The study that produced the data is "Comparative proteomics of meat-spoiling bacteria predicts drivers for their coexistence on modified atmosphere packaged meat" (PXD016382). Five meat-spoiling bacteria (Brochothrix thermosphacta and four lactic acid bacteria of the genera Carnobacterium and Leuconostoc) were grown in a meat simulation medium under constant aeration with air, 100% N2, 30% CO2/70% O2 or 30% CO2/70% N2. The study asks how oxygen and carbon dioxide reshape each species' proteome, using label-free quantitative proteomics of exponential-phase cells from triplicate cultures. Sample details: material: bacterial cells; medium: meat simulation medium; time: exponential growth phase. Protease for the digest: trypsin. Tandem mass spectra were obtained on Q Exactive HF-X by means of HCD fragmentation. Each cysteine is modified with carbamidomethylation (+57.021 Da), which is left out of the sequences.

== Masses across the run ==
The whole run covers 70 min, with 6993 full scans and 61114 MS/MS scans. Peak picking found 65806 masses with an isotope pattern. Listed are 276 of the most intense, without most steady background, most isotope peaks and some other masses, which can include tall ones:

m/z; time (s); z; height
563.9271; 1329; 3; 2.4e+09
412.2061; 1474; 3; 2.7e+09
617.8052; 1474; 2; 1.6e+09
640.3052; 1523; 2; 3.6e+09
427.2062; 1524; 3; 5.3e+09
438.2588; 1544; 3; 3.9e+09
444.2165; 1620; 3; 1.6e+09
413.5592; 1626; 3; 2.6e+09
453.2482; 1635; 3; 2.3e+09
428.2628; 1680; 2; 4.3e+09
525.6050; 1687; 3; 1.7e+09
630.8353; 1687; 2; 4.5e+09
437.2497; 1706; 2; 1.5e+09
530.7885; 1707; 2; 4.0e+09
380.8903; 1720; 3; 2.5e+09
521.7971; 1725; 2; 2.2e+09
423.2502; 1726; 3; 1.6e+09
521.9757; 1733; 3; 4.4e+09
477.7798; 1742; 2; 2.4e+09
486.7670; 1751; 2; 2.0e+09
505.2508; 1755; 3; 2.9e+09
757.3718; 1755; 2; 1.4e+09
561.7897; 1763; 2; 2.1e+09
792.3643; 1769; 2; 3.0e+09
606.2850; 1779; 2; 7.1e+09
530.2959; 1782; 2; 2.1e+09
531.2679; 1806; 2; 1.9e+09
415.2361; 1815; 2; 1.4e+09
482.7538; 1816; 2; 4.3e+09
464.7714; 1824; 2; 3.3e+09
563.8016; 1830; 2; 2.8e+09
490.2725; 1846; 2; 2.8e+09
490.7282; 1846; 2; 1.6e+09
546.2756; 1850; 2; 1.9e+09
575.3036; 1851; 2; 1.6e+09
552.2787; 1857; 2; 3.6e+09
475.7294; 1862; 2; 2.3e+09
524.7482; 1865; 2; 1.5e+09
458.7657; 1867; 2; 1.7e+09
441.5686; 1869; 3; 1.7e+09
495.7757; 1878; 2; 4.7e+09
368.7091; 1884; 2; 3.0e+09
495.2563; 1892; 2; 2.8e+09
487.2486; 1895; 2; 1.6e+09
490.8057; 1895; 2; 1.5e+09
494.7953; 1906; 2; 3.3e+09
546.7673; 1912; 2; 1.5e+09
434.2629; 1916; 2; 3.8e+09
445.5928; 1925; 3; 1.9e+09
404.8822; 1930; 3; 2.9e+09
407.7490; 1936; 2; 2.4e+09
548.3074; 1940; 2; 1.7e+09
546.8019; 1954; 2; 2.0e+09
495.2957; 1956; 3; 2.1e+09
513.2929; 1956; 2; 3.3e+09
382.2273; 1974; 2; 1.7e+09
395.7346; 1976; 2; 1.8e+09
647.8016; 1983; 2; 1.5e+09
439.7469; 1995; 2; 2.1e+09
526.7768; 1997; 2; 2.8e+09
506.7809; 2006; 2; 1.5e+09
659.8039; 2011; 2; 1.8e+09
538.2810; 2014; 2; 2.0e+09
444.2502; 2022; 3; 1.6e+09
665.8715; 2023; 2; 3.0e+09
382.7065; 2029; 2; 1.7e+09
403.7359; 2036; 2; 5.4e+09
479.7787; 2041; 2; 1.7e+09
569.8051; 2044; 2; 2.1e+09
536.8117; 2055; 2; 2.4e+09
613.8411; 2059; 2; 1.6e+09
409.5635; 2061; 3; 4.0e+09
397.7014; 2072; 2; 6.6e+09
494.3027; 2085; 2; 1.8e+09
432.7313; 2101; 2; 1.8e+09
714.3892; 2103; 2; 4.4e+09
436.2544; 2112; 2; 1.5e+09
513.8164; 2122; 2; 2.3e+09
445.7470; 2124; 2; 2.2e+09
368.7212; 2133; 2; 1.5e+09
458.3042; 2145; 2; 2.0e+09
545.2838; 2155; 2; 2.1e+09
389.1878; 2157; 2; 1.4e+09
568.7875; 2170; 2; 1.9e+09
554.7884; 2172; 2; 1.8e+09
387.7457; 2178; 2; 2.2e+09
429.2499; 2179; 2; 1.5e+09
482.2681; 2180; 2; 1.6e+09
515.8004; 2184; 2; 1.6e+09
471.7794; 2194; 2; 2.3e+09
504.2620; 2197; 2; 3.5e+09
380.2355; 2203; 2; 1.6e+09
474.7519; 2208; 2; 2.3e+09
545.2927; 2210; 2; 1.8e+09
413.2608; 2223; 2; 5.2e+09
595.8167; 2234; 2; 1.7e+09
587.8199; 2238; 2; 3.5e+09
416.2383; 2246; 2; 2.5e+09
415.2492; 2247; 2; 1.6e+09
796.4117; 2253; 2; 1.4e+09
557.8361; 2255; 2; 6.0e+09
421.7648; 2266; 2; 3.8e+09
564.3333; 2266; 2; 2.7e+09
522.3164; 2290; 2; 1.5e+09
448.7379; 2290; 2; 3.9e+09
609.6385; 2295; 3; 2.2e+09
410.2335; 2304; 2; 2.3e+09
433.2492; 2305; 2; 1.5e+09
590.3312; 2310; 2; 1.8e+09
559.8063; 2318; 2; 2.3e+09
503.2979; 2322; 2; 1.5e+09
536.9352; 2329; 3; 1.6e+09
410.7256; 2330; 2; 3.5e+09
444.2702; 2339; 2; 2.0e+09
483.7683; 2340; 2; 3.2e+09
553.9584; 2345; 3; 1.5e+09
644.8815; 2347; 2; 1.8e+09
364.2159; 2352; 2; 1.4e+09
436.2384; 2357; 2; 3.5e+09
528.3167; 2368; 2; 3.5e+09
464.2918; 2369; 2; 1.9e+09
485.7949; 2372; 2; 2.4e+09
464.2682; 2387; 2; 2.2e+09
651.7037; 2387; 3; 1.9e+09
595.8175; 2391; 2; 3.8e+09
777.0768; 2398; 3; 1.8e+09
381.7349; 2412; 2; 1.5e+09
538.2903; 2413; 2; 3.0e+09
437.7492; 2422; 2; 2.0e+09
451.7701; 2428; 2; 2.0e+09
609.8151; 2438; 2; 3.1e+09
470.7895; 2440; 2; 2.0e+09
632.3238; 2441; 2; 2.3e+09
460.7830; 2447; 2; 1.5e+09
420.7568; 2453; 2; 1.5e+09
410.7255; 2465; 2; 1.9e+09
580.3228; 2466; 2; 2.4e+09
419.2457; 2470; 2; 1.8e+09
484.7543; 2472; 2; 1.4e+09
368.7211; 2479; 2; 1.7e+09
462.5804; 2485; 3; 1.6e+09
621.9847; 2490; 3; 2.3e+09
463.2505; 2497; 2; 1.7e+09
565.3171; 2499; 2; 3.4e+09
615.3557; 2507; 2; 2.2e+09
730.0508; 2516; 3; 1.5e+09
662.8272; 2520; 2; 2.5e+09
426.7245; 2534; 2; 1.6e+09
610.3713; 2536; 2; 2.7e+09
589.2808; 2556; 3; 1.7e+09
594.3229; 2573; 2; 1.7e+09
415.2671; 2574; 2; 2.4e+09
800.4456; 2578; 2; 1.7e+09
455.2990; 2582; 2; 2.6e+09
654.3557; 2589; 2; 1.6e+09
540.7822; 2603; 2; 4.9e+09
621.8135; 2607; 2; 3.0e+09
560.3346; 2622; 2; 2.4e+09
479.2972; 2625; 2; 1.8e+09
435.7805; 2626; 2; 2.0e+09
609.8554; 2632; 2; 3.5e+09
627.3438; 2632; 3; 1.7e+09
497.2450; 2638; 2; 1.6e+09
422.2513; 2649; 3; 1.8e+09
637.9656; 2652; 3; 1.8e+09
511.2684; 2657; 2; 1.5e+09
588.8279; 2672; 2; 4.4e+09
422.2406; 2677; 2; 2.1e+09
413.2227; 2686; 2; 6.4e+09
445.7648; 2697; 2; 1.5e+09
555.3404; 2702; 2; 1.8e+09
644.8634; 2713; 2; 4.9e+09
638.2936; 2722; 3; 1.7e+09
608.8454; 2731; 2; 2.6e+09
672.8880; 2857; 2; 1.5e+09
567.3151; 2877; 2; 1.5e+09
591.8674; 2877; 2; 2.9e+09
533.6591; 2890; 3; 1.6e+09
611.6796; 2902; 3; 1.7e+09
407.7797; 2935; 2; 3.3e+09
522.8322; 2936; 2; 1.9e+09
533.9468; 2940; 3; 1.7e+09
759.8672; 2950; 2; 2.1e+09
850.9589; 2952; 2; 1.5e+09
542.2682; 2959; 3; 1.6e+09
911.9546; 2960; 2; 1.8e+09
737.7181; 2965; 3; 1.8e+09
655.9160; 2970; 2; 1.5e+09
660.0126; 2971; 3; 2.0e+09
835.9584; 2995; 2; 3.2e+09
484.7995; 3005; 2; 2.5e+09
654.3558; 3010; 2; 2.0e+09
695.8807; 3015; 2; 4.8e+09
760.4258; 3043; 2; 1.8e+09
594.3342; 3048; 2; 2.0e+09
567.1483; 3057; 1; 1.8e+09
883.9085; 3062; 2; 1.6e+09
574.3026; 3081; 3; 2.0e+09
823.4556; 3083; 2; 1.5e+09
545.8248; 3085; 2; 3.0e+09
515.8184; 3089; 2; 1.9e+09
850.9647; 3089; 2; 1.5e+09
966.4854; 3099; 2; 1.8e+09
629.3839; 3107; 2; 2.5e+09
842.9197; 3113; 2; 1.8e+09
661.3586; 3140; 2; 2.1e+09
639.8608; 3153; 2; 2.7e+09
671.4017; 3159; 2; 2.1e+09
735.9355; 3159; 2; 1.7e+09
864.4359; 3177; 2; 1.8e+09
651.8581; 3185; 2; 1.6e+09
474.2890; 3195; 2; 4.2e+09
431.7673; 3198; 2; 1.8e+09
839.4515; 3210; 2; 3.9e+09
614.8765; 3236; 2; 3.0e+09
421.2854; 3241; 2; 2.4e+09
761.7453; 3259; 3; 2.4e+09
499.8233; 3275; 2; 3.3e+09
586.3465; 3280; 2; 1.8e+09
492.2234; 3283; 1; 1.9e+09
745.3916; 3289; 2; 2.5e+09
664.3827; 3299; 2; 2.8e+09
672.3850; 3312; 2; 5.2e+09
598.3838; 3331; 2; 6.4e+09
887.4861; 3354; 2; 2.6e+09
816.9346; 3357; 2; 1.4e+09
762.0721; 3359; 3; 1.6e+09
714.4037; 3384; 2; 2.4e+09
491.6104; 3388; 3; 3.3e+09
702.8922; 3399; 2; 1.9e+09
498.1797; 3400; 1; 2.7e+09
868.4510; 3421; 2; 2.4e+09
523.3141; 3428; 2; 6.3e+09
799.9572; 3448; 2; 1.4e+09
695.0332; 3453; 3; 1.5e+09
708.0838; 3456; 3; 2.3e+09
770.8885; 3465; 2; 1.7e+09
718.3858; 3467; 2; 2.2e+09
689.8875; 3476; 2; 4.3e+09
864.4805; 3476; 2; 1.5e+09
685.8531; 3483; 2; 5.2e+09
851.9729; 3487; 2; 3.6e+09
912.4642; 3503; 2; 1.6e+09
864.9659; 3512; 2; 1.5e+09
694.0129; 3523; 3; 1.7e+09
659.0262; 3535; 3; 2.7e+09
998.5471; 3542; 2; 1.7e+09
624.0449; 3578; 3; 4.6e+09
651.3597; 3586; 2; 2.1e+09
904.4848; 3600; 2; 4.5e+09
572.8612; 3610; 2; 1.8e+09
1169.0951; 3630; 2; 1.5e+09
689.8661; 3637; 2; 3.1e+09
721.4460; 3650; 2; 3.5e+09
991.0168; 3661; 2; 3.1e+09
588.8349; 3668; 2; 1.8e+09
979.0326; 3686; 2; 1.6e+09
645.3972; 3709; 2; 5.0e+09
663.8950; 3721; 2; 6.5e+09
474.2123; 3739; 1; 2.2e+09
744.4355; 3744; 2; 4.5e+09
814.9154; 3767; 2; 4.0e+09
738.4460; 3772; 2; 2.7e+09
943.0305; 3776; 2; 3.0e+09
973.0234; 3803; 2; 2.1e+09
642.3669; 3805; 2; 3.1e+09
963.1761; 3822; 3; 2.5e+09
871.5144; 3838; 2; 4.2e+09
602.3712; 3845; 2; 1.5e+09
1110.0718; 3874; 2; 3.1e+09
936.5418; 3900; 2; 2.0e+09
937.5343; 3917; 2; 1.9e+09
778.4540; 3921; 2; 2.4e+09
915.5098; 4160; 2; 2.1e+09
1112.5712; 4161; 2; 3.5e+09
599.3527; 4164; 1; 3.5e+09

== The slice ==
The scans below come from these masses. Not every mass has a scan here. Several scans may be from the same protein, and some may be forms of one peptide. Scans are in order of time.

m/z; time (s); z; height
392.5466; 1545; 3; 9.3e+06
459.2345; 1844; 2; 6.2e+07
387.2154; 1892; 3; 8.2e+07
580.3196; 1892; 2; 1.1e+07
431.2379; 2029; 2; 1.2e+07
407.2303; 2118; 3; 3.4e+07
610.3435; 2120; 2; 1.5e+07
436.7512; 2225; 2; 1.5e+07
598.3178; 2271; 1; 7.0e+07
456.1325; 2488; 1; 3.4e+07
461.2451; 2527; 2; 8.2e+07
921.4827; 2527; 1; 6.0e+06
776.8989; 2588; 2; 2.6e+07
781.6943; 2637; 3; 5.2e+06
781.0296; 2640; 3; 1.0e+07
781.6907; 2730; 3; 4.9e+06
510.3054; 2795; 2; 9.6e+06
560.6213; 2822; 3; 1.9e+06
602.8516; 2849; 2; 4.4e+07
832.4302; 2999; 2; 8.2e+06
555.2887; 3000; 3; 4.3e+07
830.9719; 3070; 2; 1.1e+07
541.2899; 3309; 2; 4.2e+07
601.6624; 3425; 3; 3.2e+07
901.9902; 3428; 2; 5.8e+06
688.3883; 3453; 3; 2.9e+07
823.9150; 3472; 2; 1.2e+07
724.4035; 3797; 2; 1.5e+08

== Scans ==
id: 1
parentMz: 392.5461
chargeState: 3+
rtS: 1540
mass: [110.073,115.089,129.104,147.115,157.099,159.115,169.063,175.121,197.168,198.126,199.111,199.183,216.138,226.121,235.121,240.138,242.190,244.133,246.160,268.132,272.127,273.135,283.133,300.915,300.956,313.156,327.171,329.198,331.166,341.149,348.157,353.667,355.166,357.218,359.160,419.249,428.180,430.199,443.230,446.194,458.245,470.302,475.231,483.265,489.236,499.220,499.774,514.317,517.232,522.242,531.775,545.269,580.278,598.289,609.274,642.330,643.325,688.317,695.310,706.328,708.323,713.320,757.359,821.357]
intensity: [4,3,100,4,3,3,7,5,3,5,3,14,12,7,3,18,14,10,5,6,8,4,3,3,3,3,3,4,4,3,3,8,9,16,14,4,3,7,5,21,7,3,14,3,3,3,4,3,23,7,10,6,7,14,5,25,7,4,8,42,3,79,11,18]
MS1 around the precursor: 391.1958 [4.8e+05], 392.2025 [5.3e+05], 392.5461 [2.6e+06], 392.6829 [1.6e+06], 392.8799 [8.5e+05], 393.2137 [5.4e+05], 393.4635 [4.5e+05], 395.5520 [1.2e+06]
Candidate: ILKDPSEM[+15.9949]AR, 0.99
From: DNA topoisomerase 4 subunit A (parC, A0A7Z8CX63)
Peaks accounted for: 175.121: y1, 199.183: a2, 246.160: y2, 329.198: y3-CH4SO, 353.667: y6++, 357.218: int LKD, 443.230: y8-CH4SO++, 458.245: y4-CH4SO, 470.302: b4, 475.231: y8++, 499.774: y9-CH4SO++, 522.242: y4, 531.775: y9++, 609.274: y5, 642.330: y6-CH4SO, 688.317: y6-H2O, 706.328: y6, 757.359: y7-CH4SO, 821.357: y7

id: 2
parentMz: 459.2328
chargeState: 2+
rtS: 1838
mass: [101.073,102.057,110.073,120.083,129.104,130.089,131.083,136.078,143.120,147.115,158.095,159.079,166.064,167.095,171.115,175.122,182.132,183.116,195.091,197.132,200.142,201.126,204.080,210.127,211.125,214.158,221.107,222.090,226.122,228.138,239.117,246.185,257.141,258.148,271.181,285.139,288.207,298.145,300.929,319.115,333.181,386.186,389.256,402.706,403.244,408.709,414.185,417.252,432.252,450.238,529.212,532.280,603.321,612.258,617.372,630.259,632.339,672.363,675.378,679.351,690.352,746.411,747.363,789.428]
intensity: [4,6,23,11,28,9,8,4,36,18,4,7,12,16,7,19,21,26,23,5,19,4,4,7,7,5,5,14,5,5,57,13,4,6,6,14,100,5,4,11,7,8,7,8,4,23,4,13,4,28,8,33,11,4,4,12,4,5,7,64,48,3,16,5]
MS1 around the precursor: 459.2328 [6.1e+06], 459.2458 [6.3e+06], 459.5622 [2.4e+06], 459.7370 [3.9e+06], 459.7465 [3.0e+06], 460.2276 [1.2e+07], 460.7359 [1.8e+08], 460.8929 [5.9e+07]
Candidate: THFEDLR, 0.99
From: DNA topoisomerase 4 subunit A (parC, A0A7Z8CX63)
Peaks accounted for: 102.057: Imm-E, 110.073: Imm-H, 120.083: Imm-F, 158.095: y1-NH3, 175.122: y1, 211.125: a2, 221.107: b2-H2O, 239.117: b2, 257.141: int HF-CO, 271.181: y2-NH3, 285.139: int HF, 288.207: y2, 386.186: b3, 408.709: y6++, 414.185: int HFE, 529.212: int HFED, 532.280: y4, 630.259: b5, 679.351: y5

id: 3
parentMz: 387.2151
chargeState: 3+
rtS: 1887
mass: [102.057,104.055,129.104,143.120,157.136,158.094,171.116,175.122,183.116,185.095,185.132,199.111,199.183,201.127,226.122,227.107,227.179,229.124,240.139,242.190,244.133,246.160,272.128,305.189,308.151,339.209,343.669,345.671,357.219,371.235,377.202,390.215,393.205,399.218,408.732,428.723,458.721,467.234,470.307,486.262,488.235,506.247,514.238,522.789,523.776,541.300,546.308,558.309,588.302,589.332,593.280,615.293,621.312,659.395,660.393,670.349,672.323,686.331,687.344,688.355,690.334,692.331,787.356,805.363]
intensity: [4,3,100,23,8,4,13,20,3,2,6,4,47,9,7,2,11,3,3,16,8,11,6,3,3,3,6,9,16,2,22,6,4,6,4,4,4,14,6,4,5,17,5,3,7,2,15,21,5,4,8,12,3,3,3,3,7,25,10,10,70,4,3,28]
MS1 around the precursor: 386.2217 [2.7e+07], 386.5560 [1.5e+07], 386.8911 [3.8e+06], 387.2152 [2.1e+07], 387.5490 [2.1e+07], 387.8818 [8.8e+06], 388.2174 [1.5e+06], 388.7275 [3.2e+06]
Relative to scan 1, this peptide measures about 15.99 Da lighter. The peaks in common include that scan's b4, y1 and y2. Shifted by that mass, divided by the ion's charge: that scan's y4 to 506.247, y5 to 593.280, y6 to 690.334, y6++ to 345.671, y7 to 805.363.
Candidate: ILKDPSEMAR, 0.99
From: DNA topoisomerase 4 subunit A (parC, A0A7Z8CX63)
Peaks accounted for: 102.057: Imm-E, 104.055: Imm-M, 158.094: y1-NH3, 175.122: y1, 185.095: int PS, 199.183: a2, 227.179: b2, 242.190: int LK, 244.133: int KD, 246.160: y2, 345.671: y6++, 357.219: int LKD, 377.202: y3, 458.721: y8-NH3++, 467.234: y8++, 470.307: b4, 488.235: y4-H2O, 506.247: y4, 523.776: y9++, 593.280: y5, 672.323: y6-H2O, 690.334: y6, 787.356: y7-H2O, 805.363: y7

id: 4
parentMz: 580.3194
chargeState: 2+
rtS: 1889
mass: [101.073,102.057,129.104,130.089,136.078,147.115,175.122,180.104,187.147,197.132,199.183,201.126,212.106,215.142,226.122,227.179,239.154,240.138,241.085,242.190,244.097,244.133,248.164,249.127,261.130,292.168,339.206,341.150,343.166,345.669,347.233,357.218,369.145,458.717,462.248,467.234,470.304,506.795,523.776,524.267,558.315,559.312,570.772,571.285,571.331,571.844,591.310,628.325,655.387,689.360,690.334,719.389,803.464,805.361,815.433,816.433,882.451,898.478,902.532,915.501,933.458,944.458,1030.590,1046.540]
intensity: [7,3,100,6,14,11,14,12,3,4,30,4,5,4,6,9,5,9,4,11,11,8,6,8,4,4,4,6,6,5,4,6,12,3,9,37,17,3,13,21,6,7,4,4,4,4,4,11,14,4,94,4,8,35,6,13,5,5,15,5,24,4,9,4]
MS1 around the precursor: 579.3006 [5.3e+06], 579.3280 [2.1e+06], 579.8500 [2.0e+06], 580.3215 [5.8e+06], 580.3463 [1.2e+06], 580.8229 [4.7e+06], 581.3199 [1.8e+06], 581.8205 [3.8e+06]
Same neutral mass as scan 3, in a different charge state and at about the same time. The peaks in common include that scan's b2, b4, y1, y6, y6++, y7, y8++ and y9++.
Candidate: ILKDPSEMAR, 0.99
From: DNA topoisomerase 4 subunit A (parC, A0A7Z8CX63)
Peaks accounted for: 102.057: Imm-E, 175.122: y1, 199.183: a2, 227.179: b2, 345.669: y6++, 357.218: int LKD, 458.717: y8-NH3++, 467.234: y8++, 470.304: b4, 523.776: y9++, 690.334: y6, 805.361: y7, 933.458: y8, 1046.540: y9

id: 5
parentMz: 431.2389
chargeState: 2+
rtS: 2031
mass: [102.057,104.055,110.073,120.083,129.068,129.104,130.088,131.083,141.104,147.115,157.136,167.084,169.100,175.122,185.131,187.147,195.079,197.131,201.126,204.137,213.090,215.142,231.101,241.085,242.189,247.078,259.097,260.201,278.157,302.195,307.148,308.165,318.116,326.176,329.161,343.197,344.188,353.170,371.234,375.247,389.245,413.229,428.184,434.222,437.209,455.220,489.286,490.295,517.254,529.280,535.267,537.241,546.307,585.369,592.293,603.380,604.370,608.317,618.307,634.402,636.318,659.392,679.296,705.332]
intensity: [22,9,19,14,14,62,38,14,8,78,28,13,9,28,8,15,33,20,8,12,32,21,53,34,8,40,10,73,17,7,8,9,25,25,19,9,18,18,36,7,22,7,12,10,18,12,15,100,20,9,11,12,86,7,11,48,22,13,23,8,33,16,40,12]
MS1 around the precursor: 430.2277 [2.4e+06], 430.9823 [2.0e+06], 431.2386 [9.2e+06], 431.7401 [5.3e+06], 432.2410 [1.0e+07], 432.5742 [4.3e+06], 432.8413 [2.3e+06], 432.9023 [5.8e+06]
Candidate: EELTEIK, 0.98
From: DNA topoisomerase 4 subunit A (parC, A0A7Z8CX63)
Peaks accounted for: 102.057: a1, 129.104: y1-H2O, 130.088: y1-NH3, 147.115: y1, 231.101: a2, 241.085: b2-H2O, 242.189: y2-H2O, 259.097: b2, 260.201: y2, 302.195: y5++, 344.188: a3, 371.234: y3-H2O, 389.245: y3, 455.220: b4-H2O, 490.295: y4, 585.369: y5-H2O, 603.380: y5

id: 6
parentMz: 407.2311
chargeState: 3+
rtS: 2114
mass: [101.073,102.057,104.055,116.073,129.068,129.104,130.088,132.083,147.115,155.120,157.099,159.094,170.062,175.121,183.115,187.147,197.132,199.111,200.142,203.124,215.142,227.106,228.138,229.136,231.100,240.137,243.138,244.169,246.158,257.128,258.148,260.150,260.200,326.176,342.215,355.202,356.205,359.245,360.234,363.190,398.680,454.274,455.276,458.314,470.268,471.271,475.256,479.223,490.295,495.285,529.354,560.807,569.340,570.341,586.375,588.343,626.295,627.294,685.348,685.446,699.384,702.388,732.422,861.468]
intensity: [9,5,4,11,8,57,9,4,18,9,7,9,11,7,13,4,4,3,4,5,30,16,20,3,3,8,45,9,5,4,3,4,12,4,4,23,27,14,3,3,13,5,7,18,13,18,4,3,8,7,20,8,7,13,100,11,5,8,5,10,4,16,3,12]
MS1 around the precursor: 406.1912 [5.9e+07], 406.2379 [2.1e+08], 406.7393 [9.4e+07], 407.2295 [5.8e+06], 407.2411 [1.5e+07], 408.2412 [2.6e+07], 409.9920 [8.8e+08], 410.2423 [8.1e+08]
Against scan 5, the neutral mass is about 358.21 Da heavier. Recurring here: scan 5's y1, y2 and y4.
Candidate: VMKEELTEIK, 0.90
From: DNA topoisomerase 4 subunit A (parC, A0A7Z8CX63)
Peaks accounted for: 102.057: Imm-E, 104.055: Imm-M, 129.104: y1-H2O, 130.088: y1-NH3, 147.115: y1, 203.124: a2, 260.200: y2, 490.295: y4, 495.285: y8++, 560.807: y9++, 732.422: y6, 861.468: y7

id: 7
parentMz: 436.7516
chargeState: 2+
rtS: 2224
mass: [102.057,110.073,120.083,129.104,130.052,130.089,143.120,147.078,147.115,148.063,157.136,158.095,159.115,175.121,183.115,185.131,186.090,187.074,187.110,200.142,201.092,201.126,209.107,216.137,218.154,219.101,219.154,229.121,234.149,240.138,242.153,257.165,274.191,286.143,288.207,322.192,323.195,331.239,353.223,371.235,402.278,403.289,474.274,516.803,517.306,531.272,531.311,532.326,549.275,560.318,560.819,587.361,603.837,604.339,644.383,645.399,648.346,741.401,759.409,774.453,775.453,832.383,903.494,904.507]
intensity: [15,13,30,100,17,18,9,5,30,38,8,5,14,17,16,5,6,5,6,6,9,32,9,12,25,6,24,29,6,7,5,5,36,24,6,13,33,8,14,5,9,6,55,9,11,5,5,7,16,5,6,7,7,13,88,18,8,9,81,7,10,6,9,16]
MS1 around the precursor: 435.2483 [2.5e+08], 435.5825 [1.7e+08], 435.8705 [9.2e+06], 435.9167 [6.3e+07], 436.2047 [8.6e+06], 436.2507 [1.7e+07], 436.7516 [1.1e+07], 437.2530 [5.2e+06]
Candidate: IDGIAEVR, 0.99
From: DNA topoisomerase 4 subunit A (parC, A0A7Z8CX63)
Peaks accounted for: 102.057: Imm-E, 158.095: y1-NH3, 175.121: y1, 201.126: a2, 229.121: b2, 242.153: int GIA, 257.165: y2-NH3, 274.191: y2, 286.143: b3, 474.274: y4, 587.361: y5, 644.383: y6, 741.401: y7-H2O, 759.409: y7

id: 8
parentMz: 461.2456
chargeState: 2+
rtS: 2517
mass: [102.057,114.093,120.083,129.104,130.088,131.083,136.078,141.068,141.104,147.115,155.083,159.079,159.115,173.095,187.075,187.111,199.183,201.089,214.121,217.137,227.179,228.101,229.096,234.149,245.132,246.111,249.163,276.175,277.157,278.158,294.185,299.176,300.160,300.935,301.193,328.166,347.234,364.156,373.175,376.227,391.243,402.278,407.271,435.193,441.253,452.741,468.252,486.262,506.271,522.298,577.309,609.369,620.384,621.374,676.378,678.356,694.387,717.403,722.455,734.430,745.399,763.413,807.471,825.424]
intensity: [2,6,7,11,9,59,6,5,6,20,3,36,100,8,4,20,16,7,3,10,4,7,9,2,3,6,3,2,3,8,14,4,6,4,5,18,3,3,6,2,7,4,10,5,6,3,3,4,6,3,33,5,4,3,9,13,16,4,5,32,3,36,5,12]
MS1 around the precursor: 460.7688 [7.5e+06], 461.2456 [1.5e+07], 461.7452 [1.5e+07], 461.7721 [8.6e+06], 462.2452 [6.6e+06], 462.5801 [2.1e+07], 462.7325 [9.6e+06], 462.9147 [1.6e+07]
Candidate: SASVADLMK, 0.99
From: DNA topoisomerase 4 subunit A (parC, A0A7Z8CX63)
Peaks accounted for: 129.104: y1-H2O, 130.088: y1-NH3, 131.083: a2, 141.068: b2-H2O, 147.115: y1, 159.079: b2, 228.101: b3-H2O, 246.111: b3, 278.158: y2, 300.160: int ADL, 373.175: int SVAD, 391.243: y3, 506.271: y4, 577.309: y5, 676.378: y6, 745.399: y7-H2O, 763.413: y7

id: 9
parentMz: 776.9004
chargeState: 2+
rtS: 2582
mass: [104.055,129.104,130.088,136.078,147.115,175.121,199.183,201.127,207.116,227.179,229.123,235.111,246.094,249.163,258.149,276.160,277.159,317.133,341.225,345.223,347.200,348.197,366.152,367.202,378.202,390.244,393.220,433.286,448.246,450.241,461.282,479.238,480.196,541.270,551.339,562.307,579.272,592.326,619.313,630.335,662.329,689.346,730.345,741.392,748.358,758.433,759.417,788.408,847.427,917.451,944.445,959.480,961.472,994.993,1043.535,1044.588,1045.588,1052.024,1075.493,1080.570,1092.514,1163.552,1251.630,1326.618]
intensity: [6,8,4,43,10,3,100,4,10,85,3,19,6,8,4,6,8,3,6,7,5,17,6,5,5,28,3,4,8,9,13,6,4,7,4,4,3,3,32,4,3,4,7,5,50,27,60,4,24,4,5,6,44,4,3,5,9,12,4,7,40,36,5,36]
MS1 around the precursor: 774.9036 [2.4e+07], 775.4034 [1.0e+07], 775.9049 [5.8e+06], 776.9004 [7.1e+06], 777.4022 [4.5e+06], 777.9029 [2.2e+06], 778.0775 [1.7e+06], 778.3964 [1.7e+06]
Candidate: ILYAMNVEGNTAEK, 0.99
From: DNA topoisomerase 4 subunit A (parC, A0A7Z8CX63)
Peaks accounted for: 104.055: Imm-M, 129.104: y1-H2O, 130.088: y1-NH3, 136.078: Imm-Y, 147.115: y1, 199.183: a2, 201.127: int VE-CO, 207.116: int YA-CO, 227.179: b2, 229.123: int VE, 235.111: int YA, 246.094: int MN, 249.163: int LY-CO, 258.149: y2-H2O, 276.160: y2, 277.159: int LY, 317.133: int AMN, 347.200: y3, 348.197: int LYA, 366.152: int YAM, 390.244: b3, 433.286: a4, 448.246: y4, 461.282: b4, 479.238: int LYAM, 480.196: int YAMN, 592.326: b5, 619.313: y6, 689.346: b6-NH3, 730.345: y7-H2O, 748.358: y7, 788.408: b7-NH3, 847.427: y8, 917.451: b8-NH3, 944.445: y9-NH3, 961.472: y9, 1075.493: y10-NH3, 1092.514: y10, 1163.552: y11, 1326.618: y12

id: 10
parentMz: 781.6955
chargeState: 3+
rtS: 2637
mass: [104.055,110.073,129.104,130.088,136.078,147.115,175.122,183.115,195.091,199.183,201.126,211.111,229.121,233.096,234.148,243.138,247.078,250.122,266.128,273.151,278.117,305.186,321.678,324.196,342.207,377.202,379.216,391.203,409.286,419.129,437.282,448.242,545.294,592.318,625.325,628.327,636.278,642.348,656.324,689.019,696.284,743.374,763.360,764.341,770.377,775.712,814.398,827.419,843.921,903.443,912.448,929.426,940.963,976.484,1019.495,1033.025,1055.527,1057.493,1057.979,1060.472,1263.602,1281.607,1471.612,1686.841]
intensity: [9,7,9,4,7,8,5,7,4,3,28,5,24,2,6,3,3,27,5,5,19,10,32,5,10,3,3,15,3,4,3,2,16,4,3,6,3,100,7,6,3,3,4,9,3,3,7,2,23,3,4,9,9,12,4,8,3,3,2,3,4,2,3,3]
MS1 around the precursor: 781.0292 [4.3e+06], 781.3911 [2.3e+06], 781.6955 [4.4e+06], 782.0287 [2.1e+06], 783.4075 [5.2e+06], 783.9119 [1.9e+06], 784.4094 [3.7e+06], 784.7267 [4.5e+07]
Candidate: EVLVEM[+15.9949]HGNNGSMDGDPPAAMR, 0.80 or EVLVEMHGNNGSM[+15.9949]DGDPPAAMR, 0.05
The site of the modification is ambiguous.
From: a variant or close relative of DNA topoisomerase 4 subunit A (parC, A0A7Z8CX63)
Peaks accounted for, taking the likeliest candidate: 104.055: Imm-M, 110.073: Imm-H, 175.122: y1, 195.091: int HG, 201.126: a2, 211.111: b2-H2O, 229.121: b2, 247.078: int MD, 273.151: y5++, 321.678: y6++, 324.196: b3-H2O, 342.207: b3, 377.202: y3, 419.129: int MDGD, 448.242: y4, 545.294: y5, 625.325: y6-NH3, 642.348: y6, 814.398: y8, 929.426: y9, 1057.979: y20++, 1060.472: y10
Apparently also in the isolation window: NYLAGHPYQDVTRPFYDASK (3+), giving 147.115: y1, 234.148: y2, 278.117: b2, 305.186: y3, 391.203: b3, 656.324: b6, 1686.841: y14

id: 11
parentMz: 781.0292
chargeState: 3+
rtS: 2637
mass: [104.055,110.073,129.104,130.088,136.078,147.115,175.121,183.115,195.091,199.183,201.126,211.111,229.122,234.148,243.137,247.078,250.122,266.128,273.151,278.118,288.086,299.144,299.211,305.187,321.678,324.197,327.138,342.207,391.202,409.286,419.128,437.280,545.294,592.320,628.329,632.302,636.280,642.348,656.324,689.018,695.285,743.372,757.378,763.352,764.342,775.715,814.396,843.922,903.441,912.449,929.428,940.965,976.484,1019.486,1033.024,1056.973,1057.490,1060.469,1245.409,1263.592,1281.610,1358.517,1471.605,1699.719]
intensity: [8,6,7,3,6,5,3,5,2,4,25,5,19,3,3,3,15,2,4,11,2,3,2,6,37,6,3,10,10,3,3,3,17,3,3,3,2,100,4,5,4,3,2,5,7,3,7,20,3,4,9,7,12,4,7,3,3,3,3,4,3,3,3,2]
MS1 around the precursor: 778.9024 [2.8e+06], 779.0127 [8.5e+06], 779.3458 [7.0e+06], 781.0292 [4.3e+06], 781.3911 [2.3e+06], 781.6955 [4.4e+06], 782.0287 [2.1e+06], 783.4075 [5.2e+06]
Candidate: EVLIEMHGNNGSMDGDPPAAMR, 0.90
From: DNA topoisomerase 4 subunit A (parC, A0A7Z8CX63)
Peaks accounted for: 104.055: Imm-M, 110.073: Imm-H, 175.121: y1, 195.091: int HG, 201.126: a2, 211.111: b2-H2O, 229.122: b2, 243.137: int IE, 247.078: int MD, 273.151: y5++, 288.086: int DGD, 321.678: y6++, 324.197: b3-H2O, 342.207: b3, 419.128: int MDGD, 437.280: b4-H2O, 545.294: y5, 632.302: b12-H2O++, 642.348: y6, 757.378: y7, 764.342: b14++, 814.396: y8, 929.428: y9, 1056.973: y20++, 1060.469: y10, 1263.592: b12-H2O, 1281.610: b12, 1699.719: b16

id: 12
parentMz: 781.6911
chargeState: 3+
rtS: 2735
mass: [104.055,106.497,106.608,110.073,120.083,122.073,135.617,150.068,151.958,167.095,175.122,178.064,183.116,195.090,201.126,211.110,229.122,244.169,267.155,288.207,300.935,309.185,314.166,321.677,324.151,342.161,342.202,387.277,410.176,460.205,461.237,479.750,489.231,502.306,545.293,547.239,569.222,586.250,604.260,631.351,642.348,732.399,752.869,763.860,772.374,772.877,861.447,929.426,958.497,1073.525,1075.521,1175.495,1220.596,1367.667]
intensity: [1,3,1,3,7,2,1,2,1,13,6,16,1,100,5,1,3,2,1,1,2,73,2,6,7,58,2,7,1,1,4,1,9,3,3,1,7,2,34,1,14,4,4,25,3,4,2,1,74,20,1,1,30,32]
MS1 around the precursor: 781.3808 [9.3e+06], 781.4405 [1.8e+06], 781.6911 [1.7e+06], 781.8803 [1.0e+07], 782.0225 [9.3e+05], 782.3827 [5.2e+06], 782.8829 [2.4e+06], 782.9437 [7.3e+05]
Candidate: EVLVEMHGNNGSM[+15.9949]DGDPPAAMR, 0.60 or EVLVEM[+15.9949]HGNNGSMDGDPPAAMR, 0.30
The site of the modification is ambiguous.
From: a variant or close relative of DNA topoisomerase 4 subunit A (parC, A0A7Z8CX63)
Peaks accounted for, taking the likeliest candidate: 104.055: Imm-M, 110.073: Imm-H, 175.122: y1, 201.126: a2, 211.110: b2-H2O, 229.122: b2, 321.677: y6++, 545.293: y5, 642.348: y6, 929.426: y9
Apparently also in the isolation window: GHFFDPETEDVIR (2+), giving 195.090: b2, 288.207: y2, 342.161: b3, 387.277: y3, 489.231: b4, 502.306: y4, 604.260: b5, 631.351: y5, 732.399: y6, 861.447: y7, 958.497: y8, 1073.525: y9, 1220.596: y10, 1367.667: y11

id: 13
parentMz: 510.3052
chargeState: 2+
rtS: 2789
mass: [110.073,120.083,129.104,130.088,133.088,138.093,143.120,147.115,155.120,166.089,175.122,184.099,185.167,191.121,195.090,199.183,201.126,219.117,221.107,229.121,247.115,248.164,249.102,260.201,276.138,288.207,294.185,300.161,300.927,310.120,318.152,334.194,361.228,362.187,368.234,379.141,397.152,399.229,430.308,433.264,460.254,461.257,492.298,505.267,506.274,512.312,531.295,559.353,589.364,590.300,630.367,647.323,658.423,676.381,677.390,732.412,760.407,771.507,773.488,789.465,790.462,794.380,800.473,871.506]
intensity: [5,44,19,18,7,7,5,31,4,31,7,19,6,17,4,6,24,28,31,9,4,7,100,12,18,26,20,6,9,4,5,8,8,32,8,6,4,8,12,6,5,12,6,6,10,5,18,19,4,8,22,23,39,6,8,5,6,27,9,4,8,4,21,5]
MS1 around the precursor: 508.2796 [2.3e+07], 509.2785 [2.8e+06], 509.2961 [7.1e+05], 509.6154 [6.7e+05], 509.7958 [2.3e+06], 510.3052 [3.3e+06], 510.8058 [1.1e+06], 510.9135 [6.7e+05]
Candidate: [-17.0265]-QHIVEGLIK, 0.99
From: DNA topoisomerase 4 subunit A (parC, A0A7Z8CX63)
Peaks accounted for: 110.073: Imm-H, 129.104: y1-H2O, 130.088: y1-NH3, 147.115: y1, 201.126: int VE-CO, 221.107: a2, 229.121: int VE, 249.102: b2, 260.201: y2, 300.161: int EGL, 334.194: a3, 362.187: b3, 399.229: int IVEG, 430.308: y4, 433.264: a4, 461.257: b4, 559.353: y5, 590.300: b5, 647.323: b6, 658.423: y6, 732.412: a7, 760.407: b7, 771.507: y7

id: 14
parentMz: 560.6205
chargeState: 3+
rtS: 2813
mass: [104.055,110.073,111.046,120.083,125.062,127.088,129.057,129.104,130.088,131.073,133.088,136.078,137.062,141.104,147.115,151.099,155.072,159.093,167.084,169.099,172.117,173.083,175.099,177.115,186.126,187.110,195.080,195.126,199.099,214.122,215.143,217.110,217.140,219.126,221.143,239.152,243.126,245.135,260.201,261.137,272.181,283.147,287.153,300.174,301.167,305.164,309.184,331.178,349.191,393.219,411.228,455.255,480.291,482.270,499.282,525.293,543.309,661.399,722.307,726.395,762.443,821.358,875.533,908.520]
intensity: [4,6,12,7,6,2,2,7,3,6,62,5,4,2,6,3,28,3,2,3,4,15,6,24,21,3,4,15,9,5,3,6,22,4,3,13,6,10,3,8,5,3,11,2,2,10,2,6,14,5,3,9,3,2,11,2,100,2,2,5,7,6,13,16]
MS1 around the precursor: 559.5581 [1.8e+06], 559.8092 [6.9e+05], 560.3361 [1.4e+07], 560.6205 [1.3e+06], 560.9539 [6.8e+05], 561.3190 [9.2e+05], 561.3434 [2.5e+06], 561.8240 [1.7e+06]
Candidate: QM[+15.9949]NTLNHVLMFTSK, 0.40 or QMNTLNHVLM[+15.9949]FTSK, 0.20
The site of the modification is ambiguous.
From: DNA topoisomerase 4 subunit A (parC, A0A7Z8CX63), if the peptide is right
Peaks accounted for, taking the likeliest candidate: 104.055: Imm-M, 110.073: Imm-H, 120.083: Imm-F, 130.088: y1-NH3, 147.115: y1, 159.093: y3-H2O++, 482.270: y4, 726.395: y6

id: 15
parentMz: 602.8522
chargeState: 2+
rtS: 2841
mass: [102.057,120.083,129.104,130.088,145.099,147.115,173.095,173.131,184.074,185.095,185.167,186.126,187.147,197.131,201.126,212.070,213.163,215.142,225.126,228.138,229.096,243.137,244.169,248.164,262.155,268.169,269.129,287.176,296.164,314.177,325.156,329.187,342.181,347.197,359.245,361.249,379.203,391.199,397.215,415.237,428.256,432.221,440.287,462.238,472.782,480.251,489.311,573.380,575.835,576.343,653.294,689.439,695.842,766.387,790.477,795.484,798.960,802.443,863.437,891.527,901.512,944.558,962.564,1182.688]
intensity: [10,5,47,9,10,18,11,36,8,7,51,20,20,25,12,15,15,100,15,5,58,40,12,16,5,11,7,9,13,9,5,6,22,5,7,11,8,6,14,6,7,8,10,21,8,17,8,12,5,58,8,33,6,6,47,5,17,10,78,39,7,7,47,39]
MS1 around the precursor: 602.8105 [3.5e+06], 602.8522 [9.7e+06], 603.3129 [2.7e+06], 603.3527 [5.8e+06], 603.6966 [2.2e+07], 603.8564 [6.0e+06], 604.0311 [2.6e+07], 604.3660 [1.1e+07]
Candidate: ELATTISQLTK, 0.99
From: DNA topoisomerase 4 subunit A (parC, A0A7Z8CX63)
Peaks accounted for: 102.057: a1, 129.104: y1-H2O, 130.088: y1-NH3, 147.115: y1, 215.142: a2, 225.126: b2-H2O, 243.137: b2, 248.164: y2, 296.164: b3-H2O, 314.177: b3, 329.187: int ISQ, 361.249: y3, 397.215: b4-H2O, 472.782: y9-H2O++, 489.311: y4, 576.343: y5, 790.477: y7, 891.527: y8, 944.558: y9-H2O, 962.564: y9
Apparently also in the isolation window: NNLPIFDESR (2+), giving 229.096: b2, 262.155: y2, 342.181: b3, 391.199: y3, 653.294: y5, 766.387: y6, 863.437: y7

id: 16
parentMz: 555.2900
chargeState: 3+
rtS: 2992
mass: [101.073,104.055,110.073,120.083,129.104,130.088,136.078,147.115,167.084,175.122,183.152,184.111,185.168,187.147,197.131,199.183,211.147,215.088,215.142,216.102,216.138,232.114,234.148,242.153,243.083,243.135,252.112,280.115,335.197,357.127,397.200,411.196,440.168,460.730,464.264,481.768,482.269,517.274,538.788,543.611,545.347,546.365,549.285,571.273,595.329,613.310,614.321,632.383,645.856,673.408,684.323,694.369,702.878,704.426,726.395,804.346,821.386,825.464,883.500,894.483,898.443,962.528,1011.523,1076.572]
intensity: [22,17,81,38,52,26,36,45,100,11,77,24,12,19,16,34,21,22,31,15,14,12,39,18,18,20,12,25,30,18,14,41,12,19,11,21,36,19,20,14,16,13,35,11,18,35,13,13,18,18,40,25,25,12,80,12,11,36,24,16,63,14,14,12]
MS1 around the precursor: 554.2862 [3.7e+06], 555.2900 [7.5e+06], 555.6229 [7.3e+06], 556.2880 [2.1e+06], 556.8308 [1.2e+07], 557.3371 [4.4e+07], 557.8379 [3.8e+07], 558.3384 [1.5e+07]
Candidate: QMNTLNHVLMFTSK, 0.99
From: DNA topoisomerase 4 subunit A (parC, A0A7Z8CX63)
Peaks accounted for: 101.073: a1, 104.055: Imm-M, 110.073: Imm-H, 120.083: Imm-F, 129.104: y1-H2O, 130.088: y1-NH3, 147.115: y1, 187.147: int TL-CO, 197.131: int TL-H2O, 215.142: int TL, 216.102: int NT, 216.138: y2-H2O, 232.114: a2, 234.148: y2, 243.083: b2-NH3, 252.112: int NH, 335.197: y3, 357.127: b3-NH3, 411.196: b7-H2O++, 460.730: b8-H2O++, 481.768: y8++, 482.269: y4, 517.274: b9-H2O++, 538.788: y9++, 549.285: precursor-H2O+++, 595.329: y10++, 613.310: y5, 645.856: y11++, 684.323: b6-H2O, 694.369: y12-NH3++, 702.878: y12++, 726.395: y6, 821.386: b7-H2O, 825.464: y7, 962.528: y8, 1076.572: y9

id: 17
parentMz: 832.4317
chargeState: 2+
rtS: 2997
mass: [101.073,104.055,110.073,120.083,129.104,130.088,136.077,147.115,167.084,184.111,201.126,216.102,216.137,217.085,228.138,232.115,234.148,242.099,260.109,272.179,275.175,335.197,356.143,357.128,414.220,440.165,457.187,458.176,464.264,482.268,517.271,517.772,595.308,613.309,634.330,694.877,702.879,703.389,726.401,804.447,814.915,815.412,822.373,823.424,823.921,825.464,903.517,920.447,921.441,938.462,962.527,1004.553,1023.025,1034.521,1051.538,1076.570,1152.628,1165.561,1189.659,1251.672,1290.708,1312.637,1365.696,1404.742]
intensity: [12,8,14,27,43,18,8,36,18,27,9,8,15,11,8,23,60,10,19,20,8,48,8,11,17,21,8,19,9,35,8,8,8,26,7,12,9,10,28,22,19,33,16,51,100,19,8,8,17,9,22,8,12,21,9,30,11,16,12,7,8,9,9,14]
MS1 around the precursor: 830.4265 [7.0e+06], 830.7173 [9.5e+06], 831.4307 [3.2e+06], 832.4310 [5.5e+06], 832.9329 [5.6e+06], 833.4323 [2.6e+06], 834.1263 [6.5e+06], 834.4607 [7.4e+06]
The same neutral mass as scan 16, in a different charge state and at about the same time. The peaks in common include that scan's y3, y4, y5, y6, y7, y8, y9 and y12++.
Candidate: QMNTLNHVLMFTSK, 0.99
From: DNA topoisomerase 4 subunit A (parC, A0A7Z8CX63)
Peaks accounted for: 101.073: a1, 104.055: Imm-M, 110.073: Imm-H, 120.083: Imm-F, 129.104: y1-H2O, 130.088: y1-NH3, 147.115: y1, 216.102: int NT, 216.137: y2-H2O, 228.138: int LN, 232.115: a2, 234.148: y2, 242.099: b2-H2O, 260.109: b2, 335.197: y3, 356.143: b3-H2O, 357.128: b3-NH3, 457.187: b4-H2O, 458.176: b4-NH3, 482.268: y4, 517.271: b9-H2O++, 517.772: b9-H2O++ iso1, 613.309: y5, 702.879: y12++, 726.401: y6, 822.373: b7-NH3, 823.424: precursor-H2O++, 823.921: precursor-NH3++, 825.464: y7, 920.447: b8-H2O, 921.441: b8-NH3, 938.462: b8, 962.527: y8, 1034.521: b9-NH3, 1051.538: b9, 1076.570: y9, 1165.561: b10-NH3, 1189.659: y10, 1290.708: y11, 1312.637: b11-NH3, 1404.742: y12

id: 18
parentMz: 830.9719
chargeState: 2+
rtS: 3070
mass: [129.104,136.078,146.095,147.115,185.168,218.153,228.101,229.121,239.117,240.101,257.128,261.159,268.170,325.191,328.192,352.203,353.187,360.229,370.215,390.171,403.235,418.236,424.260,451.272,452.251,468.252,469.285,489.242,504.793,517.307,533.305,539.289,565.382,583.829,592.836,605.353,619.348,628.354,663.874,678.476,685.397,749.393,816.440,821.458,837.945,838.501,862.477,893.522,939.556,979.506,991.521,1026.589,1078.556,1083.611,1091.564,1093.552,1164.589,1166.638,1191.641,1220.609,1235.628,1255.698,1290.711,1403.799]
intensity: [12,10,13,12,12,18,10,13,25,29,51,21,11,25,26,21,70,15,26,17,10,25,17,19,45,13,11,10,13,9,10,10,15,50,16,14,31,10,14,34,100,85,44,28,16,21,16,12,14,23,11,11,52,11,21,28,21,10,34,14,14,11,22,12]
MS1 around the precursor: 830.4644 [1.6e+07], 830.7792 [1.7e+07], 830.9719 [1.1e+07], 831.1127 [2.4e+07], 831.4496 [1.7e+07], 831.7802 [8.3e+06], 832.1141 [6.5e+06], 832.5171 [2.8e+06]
Candidate: QQIVISEIPYEVNK picked at isotope +1, 0.90
From: DNA topoisomerase 4 subunit A (parC, A0A7Z8CX63)
Peaks accounted for: 129.104: y1-H2O, 136.078: Imm-Y, 147.115: y1, 229.121: int EV, 239.117: b2-H2O, 240.101: b2-NH3, 257.128: b2, 261.159: y2, 352.203: b3-H2O, 353.187: b3-NH3, 360.229: y3, 370.215: b3, 390.171: int PYE, 451.272: b4-H2O, 452.251: b4-NH3, 469.285: b4, 489.242: int PYEV, 749.393: y6, 821.458: precursor-H2O++, 862.477: y7, 893.522: b8-H2O, 991.521: y8, 1078.556: y9, 1191.641: y10, 1290.711: y11, 1403.799: y12

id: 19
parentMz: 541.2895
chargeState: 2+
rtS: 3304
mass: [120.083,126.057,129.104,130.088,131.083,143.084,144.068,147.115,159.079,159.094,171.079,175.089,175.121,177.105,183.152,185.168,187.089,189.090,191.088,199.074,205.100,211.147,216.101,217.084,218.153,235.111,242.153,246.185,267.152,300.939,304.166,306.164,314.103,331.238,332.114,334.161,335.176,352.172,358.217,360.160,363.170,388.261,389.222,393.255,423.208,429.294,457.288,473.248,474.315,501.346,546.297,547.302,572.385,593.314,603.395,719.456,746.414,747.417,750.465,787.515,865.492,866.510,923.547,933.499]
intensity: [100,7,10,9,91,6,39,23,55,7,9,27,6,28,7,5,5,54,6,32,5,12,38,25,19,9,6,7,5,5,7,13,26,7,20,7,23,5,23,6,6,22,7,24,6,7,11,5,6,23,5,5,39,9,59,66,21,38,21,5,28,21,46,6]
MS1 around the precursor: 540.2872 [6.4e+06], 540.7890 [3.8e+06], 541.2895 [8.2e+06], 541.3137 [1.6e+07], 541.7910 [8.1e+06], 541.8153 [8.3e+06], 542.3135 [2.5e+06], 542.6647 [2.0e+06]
Candidate: DTDFPIFVK, 0.99
From: DNA topoisomerase 4 subunit A (parC, A0A7Z8CX63)
Peaks accounted for: 120.083: Imm-F, 129.104: y1-H2O, 130.088: y1-NH3, 147.115: y1, 189.090: a2, 199.074: b2-H2O, 217.084: b2, 246.185: y2, 314.103: b3-H2O, 332.114: b3, 358.217: int FPI, 360.160: int DFP, 393.255: y3, 457.288: int PIFV, 473.248: int DFPI, 603.395: y5, 750.465: y6, 865.492: y7

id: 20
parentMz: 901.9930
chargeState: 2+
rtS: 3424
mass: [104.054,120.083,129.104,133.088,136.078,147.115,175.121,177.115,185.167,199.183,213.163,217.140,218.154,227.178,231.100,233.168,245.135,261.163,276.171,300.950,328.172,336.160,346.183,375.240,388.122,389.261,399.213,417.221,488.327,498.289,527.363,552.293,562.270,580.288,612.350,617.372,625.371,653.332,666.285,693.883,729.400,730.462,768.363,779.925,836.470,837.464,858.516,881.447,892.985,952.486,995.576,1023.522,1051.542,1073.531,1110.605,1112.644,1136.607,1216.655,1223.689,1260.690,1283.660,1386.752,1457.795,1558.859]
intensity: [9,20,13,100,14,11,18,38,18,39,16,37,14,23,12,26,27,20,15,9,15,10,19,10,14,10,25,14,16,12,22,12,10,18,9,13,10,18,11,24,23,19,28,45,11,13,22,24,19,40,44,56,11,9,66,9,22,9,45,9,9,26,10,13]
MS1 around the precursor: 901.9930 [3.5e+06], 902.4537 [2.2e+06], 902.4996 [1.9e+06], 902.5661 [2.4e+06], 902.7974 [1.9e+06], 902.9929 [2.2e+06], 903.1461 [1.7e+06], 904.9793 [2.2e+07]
Candidate: MLTAYIDHQIEVLTR, 0.99
From: DNA topoisomerase 4 subunit A (parC, A0A7Z8CX63)
Peaks accounted for: 104.054: Imm-M, 136.078: Imm-Y, 175.121: y1, 185.167: int VL-CO, 213.163: int VL, 217.140: a2, 245.135: b2, 276.171: y2, 328.172: b3-H2O, 336.160: int TAY, 346.183: b3, 399.213: b4-H2O, 417.221: b4, 488.327: y4, 498.289: y8++, 552.293: a5, 580.288: b5, 612.350: y10++, 617.372: y5, 693.883: y11++, 729.400: y12++, 730.462: y6, 779.925: y13++, 836.470: y14++, 858.516: y7, 892.985: precursor-H2O++, 995.576: y8, 1073.531: b9, 1110.605: y9, 1223.689: y10, 1386.752: y11, 1457.795: y12

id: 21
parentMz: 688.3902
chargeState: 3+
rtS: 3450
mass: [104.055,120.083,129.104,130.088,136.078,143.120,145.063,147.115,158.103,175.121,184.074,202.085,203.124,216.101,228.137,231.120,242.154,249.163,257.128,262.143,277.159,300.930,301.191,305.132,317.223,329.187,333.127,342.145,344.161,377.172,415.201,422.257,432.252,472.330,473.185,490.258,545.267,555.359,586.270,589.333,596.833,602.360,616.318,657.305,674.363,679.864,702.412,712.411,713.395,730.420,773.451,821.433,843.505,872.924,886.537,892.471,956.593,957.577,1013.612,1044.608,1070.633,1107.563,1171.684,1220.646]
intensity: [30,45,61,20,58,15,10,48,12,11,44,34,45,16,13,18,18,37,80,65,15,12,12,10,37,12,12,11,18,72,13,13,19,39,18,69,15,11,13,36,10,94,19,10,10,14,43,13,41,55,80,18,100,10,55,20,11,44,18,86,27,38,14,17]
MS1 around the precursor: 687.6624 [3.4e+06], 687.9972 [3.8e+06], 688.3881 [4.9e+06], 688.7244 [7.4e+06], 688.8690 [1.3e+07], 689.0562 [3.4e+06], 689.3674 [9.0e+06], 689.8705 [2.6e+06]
Candidate: YLKGPDFATGGILQGLDGIK, 0.99
From: DNA topoisomerase 4 subunit A (parC, A0A7Z8CX63)
Peaks accounted for: 120.083: Imm-F, 129.104: y1-H2O, 130.088: y1-NH3, 136.078: Imm-Y, 147.115: y1, 216.101: int TGG, 228.137: int GGI, 249.163: a2, 277.159: b2, 317.223: y3, 329.187: int TGGI, 422.257: y8++, 432.252: y4, 602.360: y6, 674.363: b6, 712.411: y7-H2O, 713.395: y7-NH3, 730.420: y7, 821.433: b7, 843.505: y8, 892.471: b8, 956.593: y9, 1013.612: y10, 1070.633: y11, 1107.563: b11, 1171.684: y12, 1220.646: b12

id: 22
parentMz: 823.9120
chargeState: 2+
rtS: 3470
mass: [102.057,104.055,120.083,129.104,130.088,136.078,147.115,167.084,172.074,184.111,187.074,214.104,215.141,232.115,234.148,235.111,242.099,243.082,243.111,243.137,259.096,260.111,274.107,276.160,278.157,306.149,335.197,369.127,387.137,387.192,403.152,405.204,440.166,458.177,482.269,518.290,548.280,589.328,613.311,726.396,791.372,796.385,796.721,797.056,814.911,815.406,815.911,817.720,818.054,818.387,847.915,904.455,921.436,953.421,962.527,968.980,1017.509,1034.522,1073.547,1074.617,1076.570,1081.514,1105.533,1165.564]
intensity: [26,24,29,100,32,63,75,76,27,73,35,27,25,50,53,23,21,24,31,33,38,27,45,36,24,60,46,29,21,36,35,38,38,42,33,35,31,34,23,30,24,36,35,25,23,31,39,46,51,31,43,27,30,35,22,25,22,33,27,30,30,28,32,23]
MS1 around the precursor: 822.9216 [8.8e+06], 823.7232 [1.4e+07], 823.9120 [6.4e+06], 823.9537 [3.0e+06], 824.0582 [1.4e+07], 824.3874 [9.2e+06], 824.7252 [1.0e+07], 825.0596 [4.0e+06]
Against scan 16, the neutral mass is about 17.04 Da lighter. The peaks in common include scan 16's y1, y2, y3, y4, y5, y6, y8 and y9.
Candidate: [-17.0265]-QMNTLNHVLMFTSK, 0.90
From: DNA topoisomerase 4 subunit A (parC, A0A7Z8CX63)
Peaks accounted for: 104.055: Imm-M, 120.083: Imm-F, 129.104: y1-H2O, 130.088: y1-NH3, 147.115: y1, 234.148: y2, 243.082: b2, 335.197: y3, 440.166: b4-H2O, 458.177: b4, 482.269: y4, 613.311: y5, 726.396: y6, 814.911: precursor-H2O++, 815.406: precursor-NH3++, 815.911: precursor-NH3++ iso1, 921.436: b8, 962.527: y8, 1034.522: b9, 1076.570: y9, 1165.564: b10

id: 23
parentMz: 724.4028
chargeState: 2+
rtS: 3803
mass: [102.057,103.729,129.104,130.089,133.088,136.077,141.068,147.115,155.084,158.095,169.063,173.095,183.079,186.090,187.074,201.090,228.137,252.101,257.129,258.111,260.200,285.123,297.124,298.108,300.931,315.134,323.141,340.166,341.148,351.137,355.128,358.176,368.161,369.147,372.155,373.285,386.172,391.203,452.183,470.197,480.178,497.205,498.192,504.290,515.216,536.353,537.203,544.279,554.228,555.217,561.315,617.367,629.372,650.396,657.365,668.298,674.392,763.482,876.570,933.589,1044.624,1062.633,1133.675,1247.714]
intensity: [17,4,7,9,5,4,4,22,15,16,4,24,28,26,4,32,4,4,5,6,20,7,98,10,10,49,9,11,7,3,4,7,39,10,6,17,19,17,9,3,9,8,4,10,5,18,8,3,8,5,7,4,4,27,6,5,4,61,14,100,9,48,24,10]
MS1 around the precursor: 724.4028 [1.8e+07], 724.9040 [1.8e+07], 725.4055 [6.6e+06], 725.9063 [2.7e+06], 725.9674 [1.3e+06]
Candidate: EANAEGILNYLLK, 0.99
From: DNA topoisomerase 4 subunit A (parC, A0A7Z8CX63)
Peaks accounted for: 102.057: a1, 129.104: y1-H2O, 130.089: y1-NH3, 136.077: Imm-Y, 147.115: y1, 158.095: int AN-CO, 169.063: int EG-H2O, 173.095: a2, 183.079: b2-H2O, 186.090: int AN, 187.074: int EG, 201.090: b2, 228.137: int LN, 257.129: int ANA, 258.111: int AEG, 260.200: y2, 297.124: b3-H2O, 298.108: b3-NH3, 315.134: b3, 358.176: a4, 368.161: b4-H2O, 369.147: b4-NH3, 372.155: int NAEG, 373.285: y3, 386.172: b4, 391.203: int LNY, 497.205: b5-H2O, 498.192: b5-NH3, 504.290: int ILNY, 515.216: b5, 536.353: y4, 554.228: b6-H2O, 555.217: b6-NH3, 650.396: y5, 668.298: b7-NH3, 763.482: y6, 876.570: y7, 933.589: y8, 1044.624: y9-H2O, 1062.633: y9, 1133.675: y10, 1247.714: y11

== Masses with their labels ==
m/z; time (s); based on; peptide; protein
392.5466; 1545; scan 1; ILKDPSEM[+15.9949]AR; parC
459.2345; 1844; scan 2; THFEDLR; parC
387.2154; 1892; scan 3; ILKDPSEMAR; parC
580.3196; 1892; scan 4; ILKDPSEMAR; parC
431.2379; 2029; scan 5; EELTEIK; parC
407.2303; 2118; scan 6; VMKEELTEIK; parC
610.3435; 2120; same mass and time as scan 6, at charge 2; VMKEELTEIK; parC
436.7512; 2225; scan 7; IDGIAEVR; parC
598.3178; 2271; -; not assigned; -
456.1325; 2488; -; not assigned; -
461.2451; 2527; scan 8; SASVADLMK; parC
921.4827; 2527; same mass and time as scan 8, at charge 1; SASVADLMK; parC
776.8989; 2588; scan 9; ILYAMNVEGNTAEK; parC
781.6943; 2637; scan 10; EVLVEM[+15.9949]HGNNGSMDGDPPAAMR (site uncertain); a variant or close relative of parC
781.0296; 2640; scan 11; EVLIEMHGNNGSMDGDPPAAMR; parC
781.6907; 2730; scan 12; EVLVEMHGNNGSM[+15.9949]DGDPPAAMR (site uncertain); a variant or close relative of parC
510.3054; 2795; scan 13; [-17.0265]-QHIVEGLIK; parC
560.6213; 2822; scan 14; QM[+15.9949]NTLNHVLMFTSK (only a guess); parC, if the peptide is right
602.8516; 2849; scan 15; ELATTISQLTK; parC
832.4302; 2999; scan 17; QMNTLNHVLMFTSK; parC
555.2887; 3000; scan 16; QMNTLNHVLMFTSK; parC
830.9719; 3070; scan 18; QQIVISEIPYEVNK picked at isotope +1; parC
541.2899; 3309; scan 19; DTDFPIFVK; parC
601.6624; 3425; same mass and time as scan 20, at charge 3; MLTAYIDHQIEVLTR; parC
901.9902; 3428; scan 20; MLTAYIDHQIEVLTR; parC
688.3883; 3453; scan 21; YLKGPDFATGGILQGLDGIK; parC
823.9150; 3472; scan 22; [-17.0265]-QMNTLNHVLMFTSK; parC
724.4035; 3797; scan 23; EANAEGILNYLLK; parC

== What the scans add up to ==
- Scans 1, 2, 3, 4, 5, 6, 7, 8, 9, 10, 11, 12, 13, 15, 16, 17, 18, 19, 20, 21, 22 and 23: 17 peptides of DNA topoisomerase 4 subunit A (parC, A0A7Z8CX63) or of its close relatives. Scan 14 may belong here too.